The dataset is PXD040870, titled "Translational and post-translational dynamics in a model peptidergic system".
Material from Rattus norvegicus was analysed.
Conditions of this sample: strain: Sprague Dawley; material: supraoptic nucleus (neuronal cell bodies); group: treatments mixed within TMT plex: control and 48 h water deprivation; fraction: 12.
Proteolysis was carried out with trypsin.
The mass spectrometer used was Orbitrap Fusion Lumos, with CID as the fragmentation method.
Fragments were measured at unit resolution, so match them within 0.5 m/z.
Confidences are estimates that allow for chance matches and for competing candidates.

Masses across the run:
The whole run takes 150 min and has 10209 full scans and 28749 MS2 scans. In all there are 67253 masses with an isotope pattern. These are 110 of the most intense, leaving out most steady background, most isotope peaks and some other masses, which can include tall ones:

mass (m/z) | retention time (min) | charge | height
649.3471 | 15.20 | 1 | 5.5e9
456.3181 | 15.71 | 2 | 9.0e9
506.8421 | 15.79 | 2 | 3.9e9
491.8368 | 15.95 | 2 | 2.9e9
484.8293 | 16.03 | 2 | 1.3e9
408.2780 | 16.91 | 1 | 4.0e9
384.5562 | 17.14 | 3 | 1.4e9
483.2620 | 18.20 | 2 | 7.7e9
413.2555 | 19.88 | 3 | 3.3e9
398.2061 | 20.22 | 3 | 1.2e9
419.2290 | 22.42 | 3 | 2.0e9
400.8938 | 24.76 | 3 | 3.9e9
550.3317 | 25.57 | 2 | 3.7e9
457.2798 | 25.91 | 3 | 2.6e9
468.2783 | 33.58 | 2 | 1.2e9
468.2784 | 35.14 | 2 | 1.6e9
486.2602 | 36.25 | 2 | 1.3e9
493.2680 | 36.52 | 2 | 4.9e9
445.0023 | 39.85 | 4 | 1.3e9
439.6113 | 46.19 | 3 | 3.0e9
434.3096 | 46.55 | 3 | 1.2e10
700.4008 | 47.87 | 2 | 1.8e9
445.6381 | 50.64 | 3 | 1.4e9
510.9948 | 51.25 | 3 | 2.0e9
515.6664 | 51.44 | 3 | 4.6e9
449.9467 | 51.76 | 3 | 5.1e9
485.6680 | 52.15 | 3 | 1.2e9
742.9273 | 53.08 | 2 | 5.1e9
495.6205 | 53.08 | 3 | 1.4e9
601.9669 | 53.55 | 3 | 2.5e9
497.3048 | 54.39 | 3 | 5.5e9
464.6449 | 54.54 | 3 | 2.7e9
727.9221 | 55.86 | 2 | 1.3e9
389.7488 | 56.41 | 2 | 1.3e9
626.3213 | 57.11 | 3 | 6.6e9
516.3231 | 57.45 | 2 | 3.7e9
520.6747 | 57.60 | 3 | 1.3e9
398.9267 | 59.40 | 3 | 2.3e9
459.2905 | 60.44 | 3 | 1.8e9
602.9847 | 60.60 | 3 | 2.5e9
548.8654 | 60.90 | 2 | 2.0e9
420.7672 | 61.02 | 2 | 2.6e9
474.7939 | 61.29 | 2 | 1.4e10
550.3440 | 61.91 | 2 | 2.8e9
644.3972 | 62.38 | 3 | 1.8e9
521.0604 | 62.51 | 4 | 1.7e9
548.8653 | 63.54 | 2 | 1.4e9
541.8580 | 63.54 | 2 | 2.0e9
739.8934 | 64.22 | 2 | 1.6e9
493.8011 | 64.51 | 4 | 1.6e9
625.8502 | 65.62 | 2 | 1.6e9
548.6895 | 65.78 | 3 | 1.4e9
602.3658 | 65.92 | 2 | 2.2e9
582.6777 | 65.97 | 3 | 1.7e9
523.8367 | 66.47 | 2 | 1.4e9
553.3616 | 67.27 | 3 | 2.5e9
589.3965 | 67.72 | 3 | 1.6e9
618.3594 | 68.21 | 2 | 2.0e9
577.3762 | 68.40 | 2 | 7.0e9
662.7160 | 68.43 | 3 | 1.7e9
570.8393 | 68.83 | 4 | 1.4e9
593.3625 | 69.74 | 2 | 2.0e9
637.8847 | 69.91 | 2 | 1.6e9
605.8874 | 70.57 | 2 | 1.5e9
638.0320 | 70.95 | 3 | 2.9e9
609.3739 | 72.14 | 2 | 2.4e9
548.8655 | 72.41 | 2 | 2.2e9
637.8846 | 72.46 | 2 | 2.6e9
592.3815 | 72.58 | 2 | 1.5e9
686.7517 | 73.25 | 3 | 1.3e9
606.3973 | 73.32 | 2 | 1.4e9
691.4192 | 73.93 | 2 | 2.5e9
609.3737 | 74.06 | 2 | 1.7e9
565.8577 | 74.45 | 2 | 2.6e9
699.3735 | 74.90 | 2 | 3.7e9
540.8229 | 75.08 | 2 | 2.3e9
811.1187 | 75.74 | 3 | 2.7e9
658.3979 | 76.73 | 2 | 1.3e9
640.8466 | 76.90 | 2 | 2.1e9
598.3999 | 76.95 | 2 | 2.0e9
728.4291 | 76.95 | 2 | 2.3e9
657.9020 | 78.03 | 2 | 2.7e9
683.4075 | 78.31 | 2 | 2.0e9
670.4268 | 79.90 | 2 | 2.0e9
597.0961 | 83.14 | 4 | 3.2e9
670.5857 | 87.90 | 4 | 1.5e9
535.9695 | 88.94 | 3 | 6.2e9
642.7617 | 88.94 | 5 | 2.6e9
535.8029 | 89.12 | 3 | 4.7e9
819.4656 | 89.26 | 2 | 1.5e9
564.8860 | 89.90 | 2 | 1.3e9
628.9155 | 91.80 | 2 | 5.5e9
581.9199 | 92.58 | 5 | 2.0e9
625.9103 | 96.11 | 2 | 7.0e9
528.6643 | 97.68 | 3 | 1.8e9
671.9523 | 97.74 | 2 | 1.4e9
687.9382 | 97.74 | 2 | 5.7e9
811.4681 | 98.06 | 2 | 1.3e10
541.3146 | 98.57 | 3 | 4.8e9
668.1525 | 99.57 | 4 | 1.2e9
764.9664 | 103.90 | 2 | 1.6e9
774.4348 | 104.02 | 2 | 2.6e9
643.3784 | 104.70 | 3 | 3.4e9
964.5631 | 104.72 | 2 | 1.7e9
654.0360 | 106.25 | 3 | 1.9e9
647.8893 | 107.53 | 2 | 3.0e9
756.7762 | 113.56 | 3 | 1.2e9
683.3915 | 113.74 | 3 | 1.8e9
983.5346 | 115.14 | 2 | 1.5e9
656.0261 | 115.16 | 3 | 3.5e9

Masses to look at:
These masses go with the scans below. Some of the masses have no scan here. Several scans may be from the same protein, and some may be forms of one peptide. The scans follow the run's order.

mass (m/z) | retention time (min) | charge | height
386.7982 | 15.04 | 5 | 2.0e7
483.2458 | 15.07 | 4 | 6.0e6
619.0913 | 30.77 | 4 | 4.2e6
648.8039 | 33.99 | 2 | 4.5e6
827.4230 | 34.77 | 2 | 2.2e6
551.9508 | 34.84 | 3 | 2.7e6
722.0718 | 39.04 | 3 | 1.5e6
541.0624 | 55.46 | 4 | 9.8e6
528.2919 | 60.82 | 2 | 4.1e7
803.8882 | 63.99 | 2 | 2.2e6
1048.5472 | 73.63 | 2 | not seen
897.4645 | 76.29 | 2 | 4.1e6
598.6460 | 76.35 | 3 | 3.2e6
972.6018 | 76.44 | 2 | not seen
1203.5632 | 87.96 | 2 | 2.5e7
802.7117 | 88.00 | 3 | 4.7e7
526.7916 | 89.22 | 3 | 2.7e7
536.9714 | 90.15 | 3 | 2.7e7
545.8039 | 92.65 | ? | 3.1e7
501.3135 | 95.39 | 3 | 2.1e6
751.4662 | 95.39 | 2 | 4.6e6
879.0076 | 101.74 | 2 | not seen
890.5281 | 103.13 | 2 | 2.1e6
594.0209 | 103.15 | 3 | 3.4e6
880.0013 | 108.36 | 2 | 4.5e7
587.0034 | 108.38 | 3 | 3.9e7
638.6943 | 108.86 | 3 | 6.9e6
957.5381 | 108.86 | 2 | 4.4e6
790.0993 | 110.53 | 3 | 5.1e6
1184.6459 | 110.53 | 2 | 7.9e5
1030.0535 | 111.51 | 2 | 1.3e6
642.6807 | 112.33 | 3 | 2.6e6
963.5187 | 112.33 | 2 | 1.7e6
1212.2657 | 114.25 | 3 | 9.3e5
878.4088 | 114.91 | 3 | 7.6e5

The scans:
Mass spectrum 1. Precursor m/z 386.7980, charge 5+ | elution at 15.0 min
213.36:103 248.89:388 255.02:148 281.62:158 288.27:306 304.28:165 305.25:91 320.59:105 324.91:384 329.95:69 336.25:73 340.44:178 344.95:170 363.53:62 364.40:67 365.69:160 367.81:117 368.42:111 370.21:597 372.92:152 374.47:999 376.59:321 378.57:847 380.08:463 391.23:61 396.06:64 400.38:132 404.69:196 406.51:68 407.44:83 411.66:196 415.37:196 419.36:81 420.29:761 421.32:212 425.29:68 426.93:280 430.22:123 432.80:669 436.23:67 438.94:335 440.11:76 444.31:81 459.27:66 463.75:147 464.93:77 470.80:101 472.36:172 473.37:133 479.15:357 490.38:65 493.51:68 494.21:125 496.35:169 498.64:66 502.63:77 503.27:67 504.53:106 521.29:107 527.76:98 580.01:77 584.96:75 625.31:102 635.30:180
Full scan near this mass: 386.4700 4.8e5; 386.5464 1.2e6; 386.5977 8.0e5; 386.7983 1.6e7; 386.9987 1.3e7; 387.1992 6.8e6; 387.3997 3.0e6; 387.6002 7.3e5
Best candidate: (+304.21)-DTNHGPQNHEAHLR (confidence 0.99)
Ion assignments: y2 = 288.27; y3 = 425.29; y4 = 496.35; y4^2+ = 248.89; y5 = 625.31; y7^2+ = 438.94; y10^2+ = 580.01; y11^3+ = 432.80; b1 = 420.29; b2 = 521.29; b3 = 635.30; b5^2+ = 415.37; b6^2+ = 463.75; b7^2+ = 527.76; b8^2+ = 584.96; b10^3+ = 479.15; b1 13C = 421.32

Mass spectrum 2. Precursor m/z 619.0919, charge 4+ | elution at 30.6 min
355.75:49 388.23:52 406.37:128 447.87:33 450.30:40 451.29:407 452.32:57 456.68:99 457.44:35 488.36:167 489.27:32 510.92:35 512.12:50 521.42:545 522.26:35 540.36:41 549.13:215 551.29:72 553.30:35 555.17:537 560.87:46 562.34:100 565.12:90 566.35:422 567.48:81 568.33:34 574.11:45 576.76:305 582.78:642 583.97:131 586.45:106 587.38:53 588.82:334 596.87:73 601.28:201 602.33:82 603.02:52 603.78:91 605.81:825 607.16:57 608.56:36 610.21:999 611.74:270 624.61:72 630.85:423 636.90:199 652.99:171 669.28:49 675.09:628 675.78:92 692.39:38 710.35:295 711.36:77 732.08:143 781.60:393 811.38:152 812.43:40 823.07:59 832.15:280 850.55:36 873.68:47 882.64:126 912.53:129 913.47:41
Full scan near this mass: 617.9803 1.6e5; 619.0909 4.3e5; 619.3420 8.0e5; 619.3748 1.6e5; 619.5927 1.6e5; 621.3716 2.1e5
Best candidate: (+304.21)-TAHRPAGQPQNVTTSGDK(+304.21) (confidence 0.99)
Ion assignments: y1 = 451.29; y2 = 566.35; y4 = 710.35; y5 = 811.38; y6 = 912.53; y10^2+ = 675.78; b8^2+ = 562.34; b10^2+ = 675.09; b11^2+ = 732.08; b11^3+ = 488.36; b12^2+ = 781.60; b12^3+ = 521.42; b13^2+ = 832.15; b13^3+ = 555.17; b14^2+ = 882.64; b14^3+ = 588.82; b16^3+ = 636.90; y4-H2O = 692.39; a3 = 586.45; y5^2+ or b1 = 406.37; y1 13C = 452.32; y2 13C = 567.48; y4 13C = 711.36; y5 13C = 812.43; y6 13C = 913.47

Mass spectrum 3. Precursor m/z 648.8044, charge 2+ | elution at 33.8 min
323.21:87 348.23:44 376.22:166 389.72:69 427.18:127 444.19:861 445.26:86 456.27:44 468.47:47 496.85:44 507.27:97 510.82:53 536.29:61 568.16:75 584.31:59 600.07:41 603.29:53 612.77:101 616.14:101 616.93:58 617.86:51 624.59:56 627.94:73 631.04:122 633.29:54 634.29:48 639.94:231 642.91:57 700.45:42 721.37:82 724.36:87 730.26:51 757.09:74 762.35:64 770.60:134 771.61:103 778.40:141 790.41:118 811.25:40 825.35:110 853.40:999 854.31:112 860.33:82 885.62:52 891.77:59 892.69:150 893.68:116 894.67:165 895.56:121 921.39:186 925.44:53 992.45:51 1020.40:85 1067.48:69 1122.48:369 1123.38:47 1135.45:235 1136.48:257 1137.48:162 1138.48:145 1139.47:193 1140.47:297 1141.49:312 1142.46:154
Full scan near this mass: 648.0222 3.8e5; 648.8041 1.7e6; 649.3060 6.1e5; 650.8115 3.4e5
Best candidate: (+304.21)-AMGC(+57.02)EPGDR (confidence 0.98)
Ion assignments: y4 = 444.19; y7 = 790.41; y8 = 921.39; b1 = 376.22; b2 = 507.27; b4 = 724.36; b5 = 853.40; b8 = 1122.48; y4-NH3 = 427.18; a1 = 348.23; a3 = 536.29; a5 = 825.35; precursor-H2O^2+ = 639.94; y4 13C = 445.26; b5 13C = 854.31; b8 13C = 1123.38

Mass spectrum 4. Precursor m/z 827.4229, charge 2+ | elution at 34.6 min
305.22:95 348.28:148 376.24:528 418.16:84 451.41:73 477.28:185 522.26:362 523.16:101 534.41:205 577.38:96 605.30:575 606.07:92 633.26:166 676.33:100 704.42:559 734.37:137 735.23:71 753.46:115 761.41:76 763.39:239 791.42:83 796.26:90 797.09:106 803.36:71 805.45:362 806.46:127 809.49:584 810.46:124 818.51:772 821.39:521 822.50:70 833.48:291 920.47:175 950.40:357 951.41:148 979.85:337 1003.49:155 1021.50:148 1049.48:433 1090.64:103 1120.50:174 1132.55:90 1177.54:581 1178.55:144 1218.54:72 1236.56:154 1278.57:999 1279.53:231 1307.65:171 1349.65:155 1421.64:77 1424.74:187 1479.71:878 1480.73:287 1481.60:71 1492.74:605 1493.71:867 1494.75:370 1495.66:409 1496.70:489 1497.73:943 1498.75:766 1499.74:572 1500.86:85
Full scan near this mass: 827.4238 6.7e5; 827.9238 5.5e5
Best candidate: (+304.21)-ATGAVESTSQAGDR (confidence 0.99)
Ion assignments: y4 = 418.16; y6 = 633.26; y7 = 734.37; y8 = 821.39; y9 = 950.40; y10 = 1049.48; y11 = 1120.50; y12 = 1177.54; y13 = 1278.57; b1 = 376.24; b2 = 477.28; b3 = 534.41; b4 = 605.30; b5 = 704.42; b6 = 833.48; b7 = 920.47; b8 = 1021.50; b10 = 1236.56; b11 = 1307.65; b13 = 1479.71; y8-H2O = 803.36; b8-H2O = 1003.49; b9-H2O = 1090.64; b10-H2O = 1218.54; a1 = 348.28; a4 = 577.38; a5 = 676.33; a6 = 805.45; precursor-H2O^2+ = 818.51; y7 13C = 735.23; y8 13C = 822.50; y9 13C = 951.41; y12 13C = 1178.55; y13 13C = 1279.53; b13 13C = 1480.73

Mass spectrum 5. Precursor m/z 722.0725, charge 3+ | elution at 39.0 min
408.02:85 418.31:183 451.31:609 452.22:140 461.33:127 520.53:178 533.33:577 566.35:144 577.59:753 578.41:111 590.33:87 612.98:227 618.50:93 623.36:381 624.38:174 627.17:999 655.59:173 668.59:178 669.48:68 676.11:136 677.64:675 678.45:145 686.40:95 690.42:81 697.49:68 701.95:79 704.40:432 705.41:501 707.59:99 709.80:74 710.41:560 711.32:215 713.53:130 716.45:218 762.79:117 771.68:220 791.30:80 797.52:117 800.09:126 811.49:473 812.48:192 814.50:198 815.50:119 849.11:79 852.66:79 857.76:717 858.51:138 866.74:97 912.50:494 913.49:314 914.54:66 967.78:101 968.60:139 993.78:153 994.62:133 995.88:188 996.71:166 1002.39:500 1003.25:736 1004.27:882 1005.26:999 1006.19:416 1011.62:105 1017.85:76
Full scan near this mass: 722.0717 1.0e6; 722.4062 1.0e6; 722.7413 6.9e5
Against scan 2, this peptide measures about 309.14 Da lighter. Shared peaks include scan 2's y1, y2, y4, y5, y6 and y10^2+. Moved by the same mass, divided by the ion's charge: that scan's b8^2+ to 408.02 (b5^2+ here), b10^2+ to 520.53 (b7^2+ here), b11^2+ to 577.59 (b8^2+ here), b13^2+ to 677.64 (b10^2+ here).
Best candidate: (+304.21)-RPAGQPQNVTTSGDK(+304.21) (confidence 0.99)
Ion assignments: y1 = 451.31; y2 = 566.35; y3 = 623.36; y4 = 710.41; y5 = 811.49; y6 = 912.50; y7 = 1011.62; y10^2+ = 676.11; y14^2+ = 852.66; b1 = 461.33; b4 = 686.40; b5 = 814.50; b5^2+ = 408.02; b7^2+ = 520.53; b8^2+ = 577.59; b10^2+ = 677.64; b12^2+ = 771.68; b13^2+ = 800.09; b14^2+ = 857.76; b9^2+ or y9^2+ = 627.17; y1 13C = 452.22; y3 13C = 624.38; y4 13C = 711.32; y5 13C = 812.48; b5 13C = 815.50; y6 13C = 913.49

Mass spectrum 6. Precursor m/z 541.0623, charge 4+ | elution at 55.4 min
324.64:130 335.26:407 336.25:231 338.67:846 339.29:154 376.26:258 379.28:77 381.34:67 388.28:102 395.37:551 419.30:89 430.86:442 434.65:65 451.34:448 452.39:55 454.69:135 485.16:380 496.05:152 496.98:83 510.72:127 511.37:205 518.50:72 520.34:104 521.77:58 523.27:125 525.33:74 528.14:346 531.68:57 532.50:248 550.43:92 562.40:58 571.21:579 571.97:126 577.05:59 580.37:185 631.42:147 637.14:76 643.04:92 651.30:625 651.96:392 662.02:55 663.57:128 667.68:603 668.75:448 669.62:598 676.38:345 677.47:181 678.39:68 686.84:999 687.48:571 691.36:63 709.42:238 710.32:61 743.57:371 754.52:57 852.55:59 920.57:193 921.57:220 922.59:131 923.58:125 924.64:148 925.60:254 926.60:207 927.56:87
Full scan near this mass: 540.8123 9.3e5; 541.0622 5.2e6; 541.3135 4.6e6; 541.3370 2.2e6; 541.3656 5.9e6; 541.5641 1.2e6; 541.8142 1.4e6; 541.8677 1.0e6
Best candidate: (+304.21)-AYHLAC(+57.02)K(+304.21)EEK(+304.21) (confidence 0.99)
Ion assignments: y1 = 451.34; y2 = 580.37; y3 = 709.42; y5^2+ = 651.30; y6^2+ = 686.84; y7^2+ = 743.57; b1 = 376.26; b3 = 676.38; b3^2+ = 338.67; b4^2+ = 395.37; b5^2+ = 430.86; b6^2+ = 510.72; b7^3+ = 485.16; b8^3+ = 528.14; y2-H2O = 562.40; y3-H2O = 691.36; y1 13C = 452.39; b3 13C = 677.47; y3 13C = 710.32

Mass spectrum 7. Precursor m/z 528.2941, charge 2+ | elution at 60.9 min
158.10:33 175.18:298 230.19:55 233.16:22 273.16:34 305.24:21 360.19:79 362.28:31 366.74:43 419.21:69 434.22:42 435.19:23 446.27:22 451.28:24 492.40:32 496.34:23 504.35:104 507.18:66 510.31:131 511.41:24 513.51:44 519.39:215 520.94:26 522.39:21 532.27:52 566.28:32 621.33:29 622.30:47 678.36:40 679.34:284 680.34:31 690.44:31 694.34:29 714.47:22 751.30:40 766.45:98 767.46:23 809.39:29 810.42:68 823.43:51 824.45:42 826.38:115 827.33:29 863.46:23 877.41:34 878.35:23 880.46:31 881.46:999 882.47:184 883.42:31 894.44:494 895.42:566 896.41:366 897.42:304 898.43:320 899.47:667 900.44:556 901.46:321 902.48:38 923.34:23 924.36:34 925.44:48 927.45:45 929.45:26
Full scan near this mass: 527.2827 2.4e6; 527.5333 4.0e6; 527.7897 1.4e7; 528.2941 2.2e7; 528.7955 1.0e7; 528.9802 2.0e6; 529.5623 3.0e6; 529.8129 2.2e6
Best candidate: (+304.21)-GGLFSDR (confidence 0.95)
Ion assignments: y1 = 175.18; y6 = 694.34; b1 = 362.28; b2 = 419.21; b3 = 532.27; b4 = 679.34; b5 = 766.45; b6 = 881.46; y1-NH3 = 158.10; y2-NH3 = 273.16; y3-NH3 = 360.19; y4-NH3 = 507.18; b6-H2O = 863.46; a3 = 504.35; precursor-H2O^2+ = 519.39; b4 13C = 680.34; b5 13C = 767.46; b6 13C = 882.47

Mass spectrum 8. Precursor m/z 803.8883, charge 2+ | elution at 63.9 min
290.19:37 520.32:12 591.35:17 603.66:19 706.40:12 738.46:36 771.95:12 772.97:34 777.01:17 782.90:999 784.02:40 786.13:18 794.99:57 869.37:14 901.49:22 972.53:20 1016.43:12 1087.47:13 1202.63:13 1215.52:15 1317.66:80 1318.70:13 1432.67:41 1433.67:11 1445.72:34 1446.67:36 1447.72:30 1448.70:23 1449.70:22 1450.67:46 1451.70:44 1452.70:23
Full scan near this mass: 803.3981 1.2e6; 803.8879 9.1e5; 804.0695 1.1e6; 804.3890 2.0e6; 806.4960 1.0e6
Best candidate: (+304.21)-SGAAFYATEDDR (confidence 0.99)
Ion assignments: y2 = 290.19; b3 = 520.32; b4 = 591.35; b5 = 738.46; b6 = 901.49; b7 = 972.53; b9 = 1202.63; b10 = 1317.66; b11 = 1432.67; precursor-H2O^2+ = 794.99; b10 13C = 1318.70; b11 13C = 1433.67

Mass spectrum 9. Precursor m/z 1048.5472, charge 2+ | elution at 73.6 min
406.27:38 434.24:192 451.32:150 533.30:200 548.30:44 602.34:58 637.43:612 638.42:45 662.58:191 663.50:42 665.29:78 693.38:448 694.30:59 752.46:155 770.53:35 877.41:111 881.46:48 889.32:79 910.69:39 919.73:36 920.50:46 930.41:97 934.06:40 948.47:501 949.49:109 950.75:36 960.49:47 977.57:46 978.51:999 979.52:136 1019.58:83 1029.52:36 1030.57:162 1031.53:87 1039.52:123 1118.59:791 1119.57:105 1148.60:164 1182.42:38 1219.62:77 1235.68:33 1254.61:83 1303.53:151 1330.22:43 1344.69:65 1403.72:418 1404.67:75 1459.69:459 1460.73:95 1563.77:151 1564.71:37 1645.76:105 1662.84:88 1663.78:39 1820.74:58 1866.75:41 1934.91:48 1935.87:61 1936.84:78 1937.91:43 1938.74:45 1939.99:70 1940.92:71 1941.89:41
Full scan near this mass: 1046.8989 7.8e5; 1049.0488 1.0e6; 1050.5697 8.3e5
Best candidate: (+304.21)-EVC(+57.02)PSAVAPEDGEK(+304.21) (confidence 0.99)
Ion assignments: y1 = 451.32; y3 = 637.43; y4 = 752.46; y5 = 881.46; y6 = 978.51; y8 = 1148.60; y9 = 1219.62; y11 = 1403.72; y12 = 1563.77; y13 = 1662.84; b1 = 434.24; b2 = 533.30; b3 = 693.38; b5 = 877.41; b6 = 948.47; b8 = 1118.59; b10 = 1344.69; b11 = 1459.69; b13 = 1645.76; y6-H2O = 960.49; b6-H2O = 930.41; b7-H2O = 1029.52; a1 = 406.27; a3 = 665.29; a6 = 920.50; a7 = 1019.58; precursor-H2O^2+ = 1039.52; y3 13C = 638.42; b3 13C = 694.30; b6 13C = 949.49; y6 13C = 979.52; b8 13C = 1119.57; y11 13C = 1404.67; b11 13C = 1460.73; y12 13C = 1564.71; y13 13C = 1663.78

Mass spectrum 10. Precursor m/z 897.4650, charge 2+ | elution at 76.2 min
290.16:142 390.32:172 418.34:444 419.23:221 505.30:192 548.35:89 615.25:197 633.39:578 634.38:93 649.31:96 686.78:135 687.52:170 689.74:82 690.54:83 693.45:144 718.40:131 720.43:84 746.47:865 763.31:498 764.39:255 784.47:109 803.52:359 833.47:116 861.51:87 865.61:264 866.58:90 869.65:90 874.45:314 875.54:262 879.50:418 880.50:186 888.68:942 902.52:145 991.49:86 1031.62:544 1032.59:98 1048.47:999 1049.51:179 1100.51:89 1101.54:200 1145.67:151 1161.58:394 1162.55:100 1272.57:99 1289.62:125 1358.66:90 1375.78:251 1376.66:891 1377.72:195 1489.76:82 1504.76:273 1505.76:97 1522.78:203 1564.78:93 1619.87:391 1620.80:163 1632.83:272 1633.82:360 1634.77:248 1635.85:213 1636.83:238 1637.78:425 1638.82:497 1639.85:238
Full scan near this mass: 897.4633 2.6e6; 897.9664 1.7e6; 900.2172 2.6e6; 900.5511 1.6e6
Best candidate: (+304.21)-LSQIGVENTEEN(+0.98)R (confidence 0.99)
Ion assignments: y2 = 290.16; y3 = 419.23; y4 = 548.35; y5 = 649.31; y6 = 763.31; y8 = 991.49; y9 = 1048.47; y10 = 1161.58; y11 = 1289.62; y12 = 1376.66; b1 = 418.34; b2 = 505.30; b3 = 633.39; b4 = 746.47; b5 = 803.52; b6 = 902.52; b7 = 1031.62; b8 = 1145.67; b10 = 1375.78; b11 = 1504.76; b12 = 1619.87; y11-NH3 = 1272.57; a1 = 390.32; a4 = 718.40; y12-H2O or b10-NH3 = 1358.66; precursor-H2O^2+ = 888.68; b3 13C = 634.38; y6 13C = 764.39; b7 13C = 1032.59; y9 13C = 1049.51; y10 13C = 1162.55; y12 13C = 1377.72; b11 13C = 1505.76; b12 13C = 1620.80

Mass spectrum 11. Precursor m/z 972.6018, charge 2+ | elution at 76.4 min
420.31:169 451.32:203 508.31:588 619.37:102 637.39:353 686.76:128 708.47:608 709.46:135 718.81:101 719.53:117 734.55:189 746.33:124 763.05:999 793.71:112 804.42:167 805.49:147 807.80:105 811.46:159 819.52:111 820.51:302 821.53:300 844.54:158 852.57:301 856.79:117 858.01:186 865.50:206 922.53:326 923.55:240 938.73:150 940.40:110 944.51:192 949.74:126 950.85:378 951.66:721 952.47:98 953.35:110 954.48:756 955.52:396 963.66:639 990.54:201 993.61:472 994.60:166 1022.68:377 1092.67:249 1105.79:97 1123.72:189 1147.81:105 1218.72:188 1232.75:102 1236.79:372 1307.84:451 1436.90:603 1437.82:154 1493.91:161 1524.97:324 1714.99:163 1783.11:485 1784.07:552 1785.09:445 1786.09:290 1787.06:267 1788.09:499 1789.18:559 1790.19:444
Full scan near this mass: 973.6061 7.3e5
Best candidate: (+304.21)-DK(+304.21)VATLAEGK(+304.21) (confidence 0.99)
Ion assignments: y1 = 451.32; y2 = 508.31; y3 = 637.39; y4 = 708.47; y5 = 821.53; y6 = 922.53; y7 = 993.61; y8 = 1092.67; y9 = 1524.97; y9^2+ = 763.05; b1 = 420.31; b2 = 852.57; b3 = 951.66; b4 = 1022.68; b5 = 1123.72; b6 = 1236.79; b7 = 1307.84; b8 = 1436.90; b9 = 1493.91; y3-H2O = 619.37; y5-NH3 = 804.42; b5-H2O = 1105.79; b6-H2O = 1218.72; precursor-H2O^2+ = 963.66; y4 13C = 709.46; b3 13C = 952.47; y7 13C = 994.60; b8 13C = 1437.82

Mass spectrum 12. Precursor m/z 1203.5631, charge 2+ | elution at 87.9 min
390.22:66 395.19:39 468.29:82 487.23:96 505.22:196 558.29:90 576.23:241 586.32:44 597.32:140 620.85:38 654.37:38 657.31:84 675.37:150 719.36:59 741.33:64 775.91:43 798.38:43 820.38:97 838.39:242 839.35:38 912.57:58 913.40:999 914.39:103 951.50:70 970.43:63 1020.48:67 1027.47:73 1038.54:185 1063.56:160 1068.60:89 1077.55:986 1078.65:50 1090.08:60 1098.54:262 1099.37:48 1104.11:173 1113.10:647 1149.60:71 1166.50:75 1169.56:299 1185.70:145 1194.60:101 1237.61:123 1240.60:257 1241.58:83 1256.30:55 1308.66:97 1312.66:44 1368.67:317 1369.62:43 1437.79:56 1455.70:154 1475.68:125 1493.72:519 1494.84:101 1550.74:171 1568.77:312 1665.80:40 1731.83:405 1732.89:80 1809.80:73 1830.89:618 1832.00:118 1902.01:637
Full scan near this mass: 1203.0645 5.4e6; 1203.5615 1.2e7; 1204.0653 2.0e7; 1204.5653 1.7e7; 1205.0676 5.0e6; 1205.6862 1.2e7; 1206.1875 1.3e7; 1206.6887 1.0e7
Best candidate: (+304.21)-YEGSGDGGAAAQSLYVAN(+0.98)HAY (confidence 0.90)
Ion assignments: y3 = 390.22; y4 = 505.22; y5 = 576.23; y6 = 675.37; y7 = 838.39; y8 = 951.50; y9 = 1038.54; y10 = 1166.50; y11 = 1237.61; y12 = 1308.66; y15 = 1493.72; y17 = 1665.80; y19 = 1809.80; b1 = 468.29; b2 = 597.32; b3 = 654.37; b4 = 741.33; b5 = 798.38; b6 = 913.40; b7 = 970.43; b8 = 1027.47; b9 = 1098.54; b10 = 1169.56; b11 = 1240.60; b12 = 1368.67; b13 = 1455.70; b14 = 1568.77; b15 = 1731.83; b16 = 1830.89; b17 = 1902.01; b19^2+ = 1077.55; b20^2+ = 1113.10; y4-H2O = 487.23; y5-H2O = 558.29; y6-H2O = 657.31; y7-H2O = 820.38; y9-H2O = 1020.48; y10-NH3 = 1149.60; y15-H2O = 1475.68; b13-H2O = 1437.79; b14-H2O = 1550.74; precursor-H2O^2+ = 1194.60; y7 13C = 839.35; b6 13C = 914.39; b9 13C = 1099.37; b11 13C = 1241.58; b12 13C = 1369.62; y15 13C = 1494.84; b15 13C = 1732.89; b16 13C = 1832.00

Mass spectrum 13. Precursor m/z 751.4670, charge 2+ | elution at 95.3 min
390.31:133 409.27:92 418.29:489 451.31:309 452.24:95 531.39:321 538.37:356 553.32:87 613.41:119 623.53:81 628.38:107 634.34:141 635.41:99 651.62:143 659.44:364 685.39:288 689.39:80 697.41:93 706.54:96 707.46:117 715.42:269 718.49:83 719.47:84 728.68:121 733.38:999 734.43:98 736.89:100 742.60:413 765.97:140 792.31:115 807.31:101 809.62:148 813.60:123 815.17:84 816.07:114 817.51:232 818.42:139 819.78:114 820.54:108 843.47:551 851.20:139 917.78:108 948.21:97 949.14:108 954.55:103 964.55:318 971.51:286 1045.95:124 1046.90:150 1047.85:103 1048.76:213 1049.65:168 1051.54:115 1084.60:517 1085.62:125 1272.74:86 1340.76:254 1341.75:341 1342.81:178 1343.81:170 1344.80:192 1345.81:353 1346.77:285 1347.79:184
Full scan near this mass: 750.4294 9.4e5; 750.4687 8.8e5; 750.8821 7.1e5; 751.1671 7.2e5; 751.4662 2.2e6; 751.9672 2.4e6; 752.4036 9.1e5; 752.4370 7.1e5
Best candidate: (+304.21)-LLQSAFSK(+304.21) (confidence 0.99)
Ion assignments: y1 = 451.31; y2 = 538.37; y3 = 685.39; y5 = 843.47; y6 = 971.51; y7 = 1084.60; b1 = 418.29; b2 = 531.39; b3 = 659.44; b5 = 817.51; b6 = 964.55; b7 = 1051.54; y6-NH3 = 954.55; a1 = 390.31; a4 = 718.49; precursor-H2O^2+ = 742.60; y1 13C = 452.24; b5 13C = 818.42; y7 13C = 1085.62

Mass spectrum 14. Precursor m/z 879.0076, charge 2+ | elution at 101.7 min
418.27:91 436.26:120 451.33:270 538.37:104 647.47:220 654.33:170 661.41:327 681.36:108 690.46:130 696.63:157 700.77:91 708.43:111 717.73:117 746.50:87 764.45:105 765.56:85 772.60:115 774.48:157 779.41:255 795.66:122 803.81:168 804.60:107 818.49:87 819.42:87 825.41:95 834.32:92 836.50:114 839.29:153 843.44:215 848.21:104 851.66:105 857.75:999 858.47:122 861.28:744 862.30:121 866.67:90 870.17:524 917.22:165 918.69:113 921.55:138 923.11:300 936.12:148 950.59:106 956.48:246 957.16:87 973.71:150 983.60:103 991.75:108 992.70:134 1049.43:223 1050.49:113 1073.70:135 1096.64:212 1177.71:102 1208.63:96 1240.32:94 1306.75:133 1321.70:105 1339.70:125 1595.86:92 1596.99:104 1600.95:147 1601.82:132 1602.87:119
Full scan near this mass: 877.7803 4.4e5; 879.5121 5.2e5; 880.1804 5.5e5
Best candidate: (+304.21)-LQDLFQQEK(+304.21) (confidence 0.99)
Ion assignments: y1 = 451.33; y3 = 708.43; y4 = 836.50; y5 = 983.60; y6 = 1096.64; y8 = 1339.70; b1 = 418.27; b3 = 661.41; b4 = 774.48; b5 = 921.55; b7 = 1177.71; b8 = 1306.75; y3-H2O = 690.46; y4-H2O = 818.49; y8-H2O = 1321.70; a4 = 746.50; precursor-H2O^2+ = 870.17

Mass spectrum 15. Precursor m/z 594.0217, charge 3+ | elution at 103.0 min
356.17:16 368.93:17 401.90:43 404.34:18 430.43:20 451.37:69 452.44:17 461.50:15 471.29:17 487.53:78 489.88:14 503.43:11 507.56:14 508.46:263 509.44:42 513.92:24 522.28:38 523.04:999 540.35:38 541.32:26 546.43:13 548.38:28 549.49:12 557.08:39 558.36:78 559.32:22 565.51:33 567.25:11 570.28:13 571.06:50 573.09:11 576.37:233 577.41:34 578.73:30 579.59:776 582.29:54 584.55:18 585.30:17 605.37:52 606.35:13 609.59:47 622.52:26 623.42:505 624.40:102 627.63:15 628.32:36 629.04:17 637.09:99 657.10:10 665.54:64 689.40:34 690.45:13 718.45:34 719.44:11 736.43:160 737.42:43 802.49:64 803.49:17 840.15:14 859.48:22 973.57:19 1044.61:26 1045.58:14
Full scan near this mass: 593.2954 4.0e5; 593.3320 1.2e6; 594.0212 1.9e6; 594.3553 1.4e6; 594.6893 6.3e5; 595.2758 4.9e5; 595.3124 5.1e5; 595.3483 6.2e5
Best candidate: (+304.21)-VVDALGNAIDGK(+304.21) (confidence 0.99)
Ion assignments: y1 = 451.37; y2 = 508.46; y3 = 623.42; y4 = 736.43; b4 = 689.40; b5 = 802.49; b6 = 859.48; b7^2+ = 487.53; b8 = 1044.61; b8^2+ = 523.04; b9^2+ = 579.59; b10^2+ = 637.09; b11^2+ = 665.54; y3-H2O = 605.37; y4-H2O = 718.45; y1 13C = 452.44; y2 13C = 509.44; y3-H2O 13C = 606.35; y3 13C = 624.40; b4 13C = 690.45; y4-H2O 13C = 719.44; y4 13C = 737.42; b5 13C = 803.49; b8 13C = 1045.58

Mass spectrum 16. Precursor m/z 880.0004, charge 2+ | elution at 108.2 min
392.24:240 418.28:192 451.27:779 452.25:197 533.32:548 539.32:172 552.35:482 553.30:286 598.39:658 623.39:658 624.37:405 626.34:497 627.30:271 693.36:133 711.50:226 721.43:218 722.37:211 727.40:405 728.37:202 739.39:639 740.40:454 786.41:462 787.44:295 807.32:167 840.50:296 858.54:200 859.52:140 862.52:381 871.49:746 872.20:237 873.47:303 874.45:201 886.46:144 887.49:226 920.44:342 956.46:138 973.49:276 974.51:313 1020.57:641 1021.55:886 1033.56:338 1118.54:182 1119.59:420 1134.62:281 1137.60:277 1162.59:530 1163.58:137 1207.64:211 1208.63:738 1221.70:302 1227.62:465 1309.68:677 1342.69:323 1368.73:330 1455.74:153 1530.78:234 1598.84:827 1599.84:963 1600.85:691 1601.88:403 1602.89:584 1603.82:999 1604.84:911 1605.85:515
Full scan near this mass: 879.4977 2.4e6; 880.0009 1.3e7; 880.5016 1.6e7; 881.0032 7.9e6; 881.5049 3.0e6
Best candidate: (+304.21)-SFSIFSYATK(+304.21) (confidence 0.99)
Ion assignments: y1 = 451.27; y2 = 552.35; y3 = 623.39; y4 = 786.41; y5 = 873.47; y6 = 1020.57; b1 = 392.24; b2 = 539.32; b3 = 626.34; b4 = 739.39; b5 = 886.46; b6 = 973.49; b8 = 1207.64; b4-H2O = 721.43; b7-H2O = 1118.54; a3 = 598.39; a4 = 711.50; a5 = 858.54; y1 13C = 452.25; b3 13C = 627.30; y4 13C = 787.44; y5 13C = 874.45

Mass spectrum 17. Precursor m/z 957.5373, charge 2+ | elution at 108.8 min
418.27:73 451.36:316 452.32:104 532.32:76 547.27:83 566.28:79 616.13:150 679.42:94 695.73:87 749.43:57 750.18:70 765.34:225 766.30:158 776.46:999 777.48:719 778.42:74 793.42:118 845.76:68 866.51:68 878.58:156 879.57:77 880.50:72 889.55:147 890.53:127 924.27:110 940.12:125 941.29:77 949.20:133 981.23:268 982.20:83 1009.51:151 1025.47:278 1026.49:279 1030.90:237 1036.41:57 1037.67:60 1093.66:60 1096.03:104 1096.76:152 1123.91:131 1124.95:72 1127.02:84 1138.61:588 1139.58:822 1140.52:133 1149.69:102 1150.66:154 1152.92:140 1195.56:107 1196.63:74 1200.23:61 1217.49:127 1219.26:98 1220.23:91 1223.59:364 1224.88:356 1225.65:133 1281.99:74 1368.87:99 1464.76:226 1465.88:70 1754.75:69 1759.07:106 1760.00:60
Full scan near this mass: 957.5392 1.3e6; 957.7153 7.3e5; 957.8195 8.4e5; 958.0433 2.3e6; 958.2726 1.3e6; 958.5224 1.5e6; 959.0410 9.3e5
Best candidate: (+304.21)-NAC(+57.02)DLFIPLDK(+304.21) (confidence 0.99)
Ion assignments: y1 = 451.36; y2 = 566.28; y3 = 679.42; y4 = 776.46; y5 = 889.55; y7 = 1149.69; b4 = 765.34; b5 = 878.58; b6 = 1025.47; b7 = 1138.61; y1 13C = 452.32; b5 13C = 879.57

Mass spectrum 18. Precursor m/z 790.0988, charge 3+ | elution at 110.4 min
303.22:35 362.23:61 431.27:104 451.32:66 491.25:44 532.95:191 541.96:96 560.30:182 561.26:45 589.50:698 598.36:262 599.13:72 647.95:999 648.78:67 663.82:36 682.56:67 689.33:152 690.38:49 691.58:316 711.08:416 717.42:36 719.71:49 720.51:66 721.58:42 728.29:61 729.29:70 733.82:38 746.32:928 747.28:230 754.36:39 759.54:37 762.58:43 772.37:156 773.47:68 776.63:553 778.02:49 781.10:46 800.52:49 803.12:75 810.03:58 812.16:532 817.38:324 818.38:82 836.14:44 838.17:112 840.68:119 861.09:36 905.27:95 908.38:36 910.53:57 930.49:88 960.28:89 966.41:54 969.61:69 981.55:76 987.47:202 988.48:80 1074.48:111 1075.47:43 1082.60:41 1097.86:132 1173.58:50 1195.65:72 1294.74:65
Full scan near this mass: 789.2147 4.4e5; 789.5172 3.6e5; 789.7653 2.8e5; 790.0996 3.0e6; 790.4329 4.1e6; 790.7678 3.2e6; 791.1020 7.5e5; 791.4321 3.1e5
Best candidate: (+304.21)-GPPPSGIATLVSGIAGEEQQR (confidence 0.99)
Ion assignments: y2 = 303.22; y3 = 431.27; y4 = 560.30; y5 = 689.33; y6 = 746.32; y7 = 817.38; y8 = 930.49; y9 = 987.47; y10 = 1074.48; y11 = 1173.58; b1 = 362.23; b7 = 910.53; b8 = 981.55; b9 = 1082.60; b9^2+ = 541.96; b10 = 1195.65; b10^2+ = 598.36; b11 = 1294.74; b11^2+ = 647.95; b12^2+ = 691.58; b14^2+ = 776.63; b15^2+ = 812.16; b16^2+ = 840.68; b17^2+ = 905.27; b20^2+ = 1097.86; y6-H2O = 728.29; y6-NH3 = 729.29; b10-H2O^2+ = 589.50; b13-H2O^2+ = 711.08; b15-H2O^2+ = 803.12; y4 13C = 561.26; y5 13C = 690.38; y6 13C = 747.28; y7 13C = 818.38; y9 13C = 988.48; y10 13C = 1075.47

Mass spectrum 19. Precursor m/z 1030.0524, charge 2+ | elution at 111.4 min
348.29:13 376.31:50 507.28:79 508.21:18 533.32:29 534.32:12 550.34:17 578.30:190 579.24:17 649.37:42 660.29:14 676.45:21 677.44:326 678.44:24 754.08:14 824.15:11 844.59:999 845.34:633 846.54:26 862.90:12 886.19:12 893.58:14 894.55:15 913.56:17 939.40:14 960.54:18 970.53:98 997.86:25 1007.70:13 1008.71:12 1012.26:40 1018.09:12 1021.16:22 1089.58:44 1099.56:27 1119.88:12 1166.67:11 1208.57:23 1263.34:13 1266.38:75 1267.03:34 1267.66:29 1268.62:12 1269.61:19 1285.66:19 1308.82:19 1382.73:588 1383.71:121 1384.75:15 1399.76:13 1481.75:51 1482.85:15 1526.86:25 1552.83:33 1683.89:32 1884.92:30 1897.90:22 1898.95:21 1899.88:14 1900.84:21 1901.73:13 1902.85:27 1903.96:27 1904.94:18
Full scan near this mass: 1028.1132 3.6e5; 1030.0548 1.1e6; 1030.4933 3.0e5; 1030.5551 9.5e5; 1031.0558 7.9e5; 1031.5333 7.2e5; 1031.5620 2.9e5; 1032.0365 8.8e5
Best candidate: (+304.21)-AMAVPWEGGPVLSAVDR (confidence 0.99)
Ion assignments: y10 = 970.53; y11 = 1099.56; y13 = 1382.73; y14 = 1481.75; y15 = 1552.83; y16 = 1683.89; b1 = 376.31; b2 = 507.28; b3 = 578.30; b4 = 677.44; b6 = 960.54; b7 = 1089.58; b11 = 1399.76; b16 = 1884.92; y12-H2O = 1267.66; a1 = 348.29; a4 = 649.37; precursor-H2O^2+ = 1021.16; b2 13C = 508.21; b3 13C = 579.24; b4 13C = 678.44; y13 13C = 1383.71; y14 13C = 1482.85

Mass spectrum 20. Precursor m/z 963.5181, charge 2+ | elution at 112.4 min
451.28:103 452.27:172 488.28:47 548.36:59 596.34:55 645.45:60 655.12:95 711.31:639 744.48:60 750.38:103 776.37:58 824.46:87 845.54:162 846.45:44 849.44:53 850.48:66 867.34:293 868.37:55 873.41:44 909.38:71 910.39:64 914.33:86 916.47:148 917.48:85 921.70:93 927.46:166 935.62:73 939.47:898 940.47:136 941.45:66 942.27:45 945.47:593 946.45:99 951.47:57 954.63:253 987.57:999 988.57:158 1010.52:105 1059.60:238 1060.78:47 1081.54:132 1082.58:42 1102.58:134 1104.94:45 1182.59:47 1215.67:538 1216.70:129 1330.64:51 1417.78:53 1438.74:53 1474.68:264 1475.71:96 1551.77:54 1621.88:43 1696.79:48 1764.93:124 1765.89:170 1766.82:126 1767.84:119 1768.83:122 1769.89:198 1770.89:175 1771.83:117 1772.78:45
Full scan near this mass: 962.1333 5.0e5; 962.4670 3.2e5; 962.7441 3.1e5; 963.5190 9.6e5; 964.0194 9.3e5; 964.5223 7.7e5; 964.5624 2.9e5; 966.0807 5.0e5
Best candidate: (+304.21)-FGSDLDAATQQLLSR (confidence 0.99)
Ion assignments: y4 = 488.28; y6 = 744.48; y7 = 845.54; y8 = 916.47; y9 = 987.57; y10 = 1102.58; y11 = 1215.67; y12 = 1330.64; y13 = 1417.78; y14 = 1474.68; b1 = 452.27; b3 = 596.34; b4 = 711.31; b5 = 824.46; b6 = 939.47; b7 = 1010.52; b8 = 1081.54; b9 = 1182.59; b11 = 1438.74; b12 = 1551.77; precursor-H2O^2+ = 954.63; y7 13C = 846.45; y8 13C = 917.48; b6 13C = 940.47; y9 13C = 988.57; b8 13C = 1082.58; y11 13C = 1216.70; y14 13C = 1475.71

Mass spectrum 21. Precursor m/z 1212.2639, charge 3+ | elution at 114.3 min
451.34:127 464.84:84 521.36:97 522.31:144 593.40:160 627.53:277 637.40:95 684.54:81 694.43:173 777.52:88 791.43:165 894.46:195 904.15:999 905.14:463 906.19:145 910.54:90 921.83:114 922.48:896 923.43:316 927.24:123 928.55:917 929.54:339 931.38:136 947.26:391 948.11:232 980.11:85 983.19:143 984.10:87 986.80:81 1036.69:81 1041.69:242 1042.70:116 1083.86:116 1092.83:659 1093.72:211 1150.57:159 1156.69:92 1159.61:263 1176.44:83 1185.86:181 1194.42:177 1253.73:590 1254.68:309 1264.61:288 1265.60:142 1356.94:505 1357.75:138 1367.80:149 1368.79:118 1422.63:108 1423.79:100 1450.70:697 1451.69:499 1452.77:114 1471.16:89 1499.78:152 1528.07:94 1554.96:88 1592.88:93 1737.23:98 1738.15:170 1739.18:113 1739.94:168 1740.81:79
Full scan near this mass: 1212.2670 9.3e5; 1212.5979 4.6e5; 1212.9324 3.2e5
Best candidate: (+304.21)-STSGPGMPMN(+0.98)WPQFEEWNPDLPHTAAK(+304.21) (confidence 0.60) / (+304.21)-STSGPGMPMNWPQ(+0.98)FEEWNPDLPHTAAK(+304.21) (confidence 0.10) / (+304.21)-STSGPGMPMNWPQFEEWN(+0.98)PDLPHTAAK(+304.21) (confidence 0.10) / (+304.21)-STSGPGMPMNWPQFEEWNPDLPHTAAK(+304.21) selected as M+1 (confidence 0.10)
Ion assignments (best match): y1 = 451.34; y2 = 522.31; y3 = 593.40; y4 = 694.43; y6 = 928.55; y6^2+ = 464.84; y7 = 1041.69; y7^2+ = 521.36; y8 = 1156.69; y9 = 1253.73; y9^2+ = 627.53; y10 = 1367.80; y10^2+ = 684.54; y11^2+ = 777.52; y14^2+ = 980.11; y16^2+ = 1092.83; y17^2+ = 1185.86; y20^2+ = 1356.94; y21^2+ = 1422.63; y23^2+ = 1499.78; b4 = 637.40; b6 = 791.43; b7 = 922.48; b9 = 1150.57; b23^2+ = 1471.16; b26^2+ = 1592.88; y6-H2O = 910.54; a7 = 894.46; b7 13C = 923.43; y6 13C = 929.54; y7 13C = 1042.70; y9 13C = 1254.68; y10 13C = 1368.79

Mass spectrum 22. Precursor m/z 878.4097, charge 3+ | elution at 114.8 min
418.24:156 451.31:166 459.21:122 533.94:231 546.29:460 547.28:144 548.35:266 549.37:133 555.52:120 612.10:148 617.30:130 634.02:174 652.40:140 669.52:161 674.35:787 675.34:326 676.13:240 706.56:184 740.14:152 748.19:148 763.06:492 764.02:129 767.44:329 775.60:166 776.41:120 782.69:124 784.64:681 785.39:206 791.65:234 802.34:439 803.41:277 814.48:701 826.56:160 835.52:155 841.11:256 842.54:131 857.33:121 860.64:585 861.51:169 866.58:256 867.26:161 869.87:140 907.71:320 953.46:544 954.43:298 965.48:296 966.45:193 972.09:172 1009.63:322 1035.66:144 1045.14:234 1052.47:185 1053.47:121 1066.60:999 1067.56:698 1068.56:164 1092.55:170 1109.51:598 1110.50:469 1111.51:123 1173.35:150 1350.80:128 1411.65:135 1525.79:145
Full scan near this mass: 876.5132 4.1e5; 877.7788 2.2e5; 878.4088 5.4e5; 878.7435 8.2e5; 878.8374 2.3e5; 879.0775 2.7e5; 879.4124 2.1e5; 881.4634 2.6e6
Best candidate: (+304.21)-AFEDWLN(+0.98)DDLGSYQGAQENR (confidence 0.90)
Ion assignments: y3 = 418.24; y4 = 546.29; y5 = 617.30; y6 = 674.35; y7 = 802.34; y8 = 965.48; y9 = 1052.47; y10 = 1109.51; y10^2+ = 555.52; y11^2+ = 612.10; y12^2+ = 669.52; y14^2+ = 784.64; y15^2+ = 841.11; b3 = 652.40; b4 = 767.44; b5 = 953.46; b6 = 1066.60; b9 = 1411.65; b10^2+ = 763.06; b11^2+ = 791.65; b18^2+ = 1173.35; y7-NH3 = 785.39; b13-H2O^2+ = 907.71; b16-H2O^2+ = 1035.66; y4 13C = 547.28; y6 13C = 675.34; y7 13C = 803.41; b5 13C = 954.43; y8 13C = 966.45; y9 13C = 1053.47; b6 13C = 1067.56; y10 13C = 1110.50

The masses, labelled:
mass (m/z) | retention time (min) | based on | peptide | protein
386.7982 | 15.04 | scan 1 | (+304.21)-DTNHGPQNHEAHLR | Aldh1l1
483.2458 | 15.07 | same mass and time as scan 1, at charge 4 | (+304.21)-DTNHGPQNHEAHLR | Aldh1l1
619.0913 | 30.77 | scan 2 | (+304.21)-TAHRPAGQPQNVTTSGDK(+304.21) | Arfgap1
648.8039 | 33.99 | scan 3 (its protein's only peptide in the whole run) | (+304.21)-AMGC(+57.02)EPGDR | Slc25a29 (rests on one peptide)
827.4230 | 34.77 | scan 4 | (+304.21)-ATGAVESTSQAGDR | Pacsin1
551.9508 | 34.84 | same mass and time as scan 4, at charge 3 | (+304.21)-ATGAVESTSQAGDR | Pacsin1
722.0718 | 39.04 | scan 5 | (+304.21)-RPAGQPQNVTTSGDK(+304.21) | Arfgap1
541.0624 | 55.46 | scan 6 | (+304.21)-AYHLAC(+57.02)K(+304.21)EEK(+304.21) | Pacsin1
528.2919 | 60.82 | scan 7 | (+304.21)-GGLFSDR | Washc2
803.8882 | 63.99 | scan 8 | (+304.21)-SGAAFYATEDDR | Pikfyve
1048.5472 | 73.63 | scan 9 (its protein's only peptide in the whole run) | (+304.21)-EVC(+57.02)PSAVAPEDGEK(+304.21) | Atg5 (rests on one peptide)
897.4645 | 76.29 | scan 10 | (+304.21)-LSQIGVENTEEN(+0.98)R | Aldoc
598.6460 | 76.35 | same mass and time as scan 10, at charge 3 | (+304.21)-LSQIGVENTEEN(+0.98)R | Aldoc
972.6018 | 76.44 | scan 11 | (+304.21)-DK(+304.21)VATLAEGK(+304.21) | Arfgap1
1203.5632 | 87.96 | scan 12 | (+304.21)-YEGSGDGGAAAQSLYVAN(+0.98)HAY | Aldoc
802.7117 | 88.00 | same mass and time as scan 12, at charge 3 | (+304.21)-YEGSGDGGAAAQSLYVAN(+0.98)HAY | Aldoc
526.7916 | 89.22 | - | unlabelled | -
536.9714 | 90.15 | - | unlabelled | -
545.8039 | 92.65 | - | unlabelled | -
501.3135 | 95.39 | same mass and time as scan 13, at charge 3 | (+304.21)-LLQSAFSK(+304.21) | Pcsk1
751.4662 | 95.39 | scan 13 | (+304.21)-LLQSAFSK(+304.21) | Pcsk1
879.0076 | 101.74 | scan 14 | (+304.21)-LQDLFQQEK(+304.21) | Pikfyve
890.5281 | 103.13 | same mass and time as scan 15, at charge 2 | (+304.21)-VVDALGNAIDGK(+304.21) | Atp5f1a
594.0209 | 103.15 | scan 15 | (+304.21)-VVDALGNAIDGK(+304.21) | Atp5f1a
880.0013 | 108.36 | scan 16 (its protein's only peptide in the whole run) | (+304.21)-SFSIFSYATK(+304.21) | Crp (rests on one peptide)
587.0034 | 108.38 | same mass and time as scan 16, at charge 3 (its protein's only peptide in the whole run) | (+304.21)-SFSIFSYATK(+304.21) | Crp (rests on one peptide)
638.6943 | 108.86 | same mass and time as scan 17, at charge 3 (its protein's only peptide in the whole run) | (+304.21)-NAC(+57.02)DLFIPLDK(+304.21) | Pex11b (rests on one peptide)
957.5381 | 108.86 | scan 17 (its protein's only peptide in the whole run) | (+304.21)-NAC(+57.02)DLFIPLDK(+304.21) | Pex11b (rests on one peptide)
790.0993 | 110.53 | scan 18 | (+304.21)-GPPPSGIATLVSGIAGEEQQR | Dctn1
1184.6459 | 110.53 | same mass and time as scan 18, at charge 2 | (+304.21)-GPPPSGIATLVSGIAGEEQQR | Dctn1
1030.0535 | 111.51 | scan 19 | (+304.21)-AMAVPWEGGPVLSAVDR | Washc2
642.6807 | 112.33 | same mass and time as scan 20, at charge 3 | (+304.21)-FGSDLDAATQQLLSR | Atp5f1a
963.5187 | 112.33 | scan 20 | (+304.21)-FGSDLDAATQQLLSR | Atp5f1a
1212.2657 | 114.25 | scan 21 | (+304.21)-STSGPGMPMN(+0.98)WPQFEEWNPDLPHTAAK(+304.21) (modification uncertain) | Pacsin1
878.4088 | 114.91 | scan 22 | (+304.21)-AFEDWLN(+0.98)DDLGSYQGAQENR | Arfgap1

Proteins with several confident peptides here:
- Scans 2, 5, 11 and 22: 4 peptides of ADP-ribosylation factor GTPase-activating protein 1 (Arfgap1, Q62848). These scans cover residues 113-122 and 145-182 of its 415 residues.
- Scans 4, 6 and 21: 3 peptides of Protein kinase C and casein kinase substrate in neurons protein 1 (Pacsin1, Q9Z0W5). These scans cover residues 156-165, 286-312 and 328-341 of its 441 residues.
- Scans 7 and 19: 2 peptides of WASH complex subunit 2 (Washc2, Q80X08). These scans cover residues 348-354 and 1085-1101 of its 1328 residues.
- Scans 8 and 14: 2 peptides of 1-phosphatidylinositol 3-phosphate 5-kinase (Pikfyve, A0A8I5YBG1). These scans cover residues 1539-1547 and 1893-1904 of its 2129 residues.
- Scans 10 and 12: 2 peptides of Fructose-bisphosphate aldolase C (Aldoc, P09117). These scans cover residues 44-56 and 343-363 of its 363 residues.
- Scans 15 and 20: 2 peptides of ATP synthase F(1) complex subunit alpha, mitochondrial (Atp5f1a, P15999). These scans cover residues 150-161 and 449-463 of its 553 residues.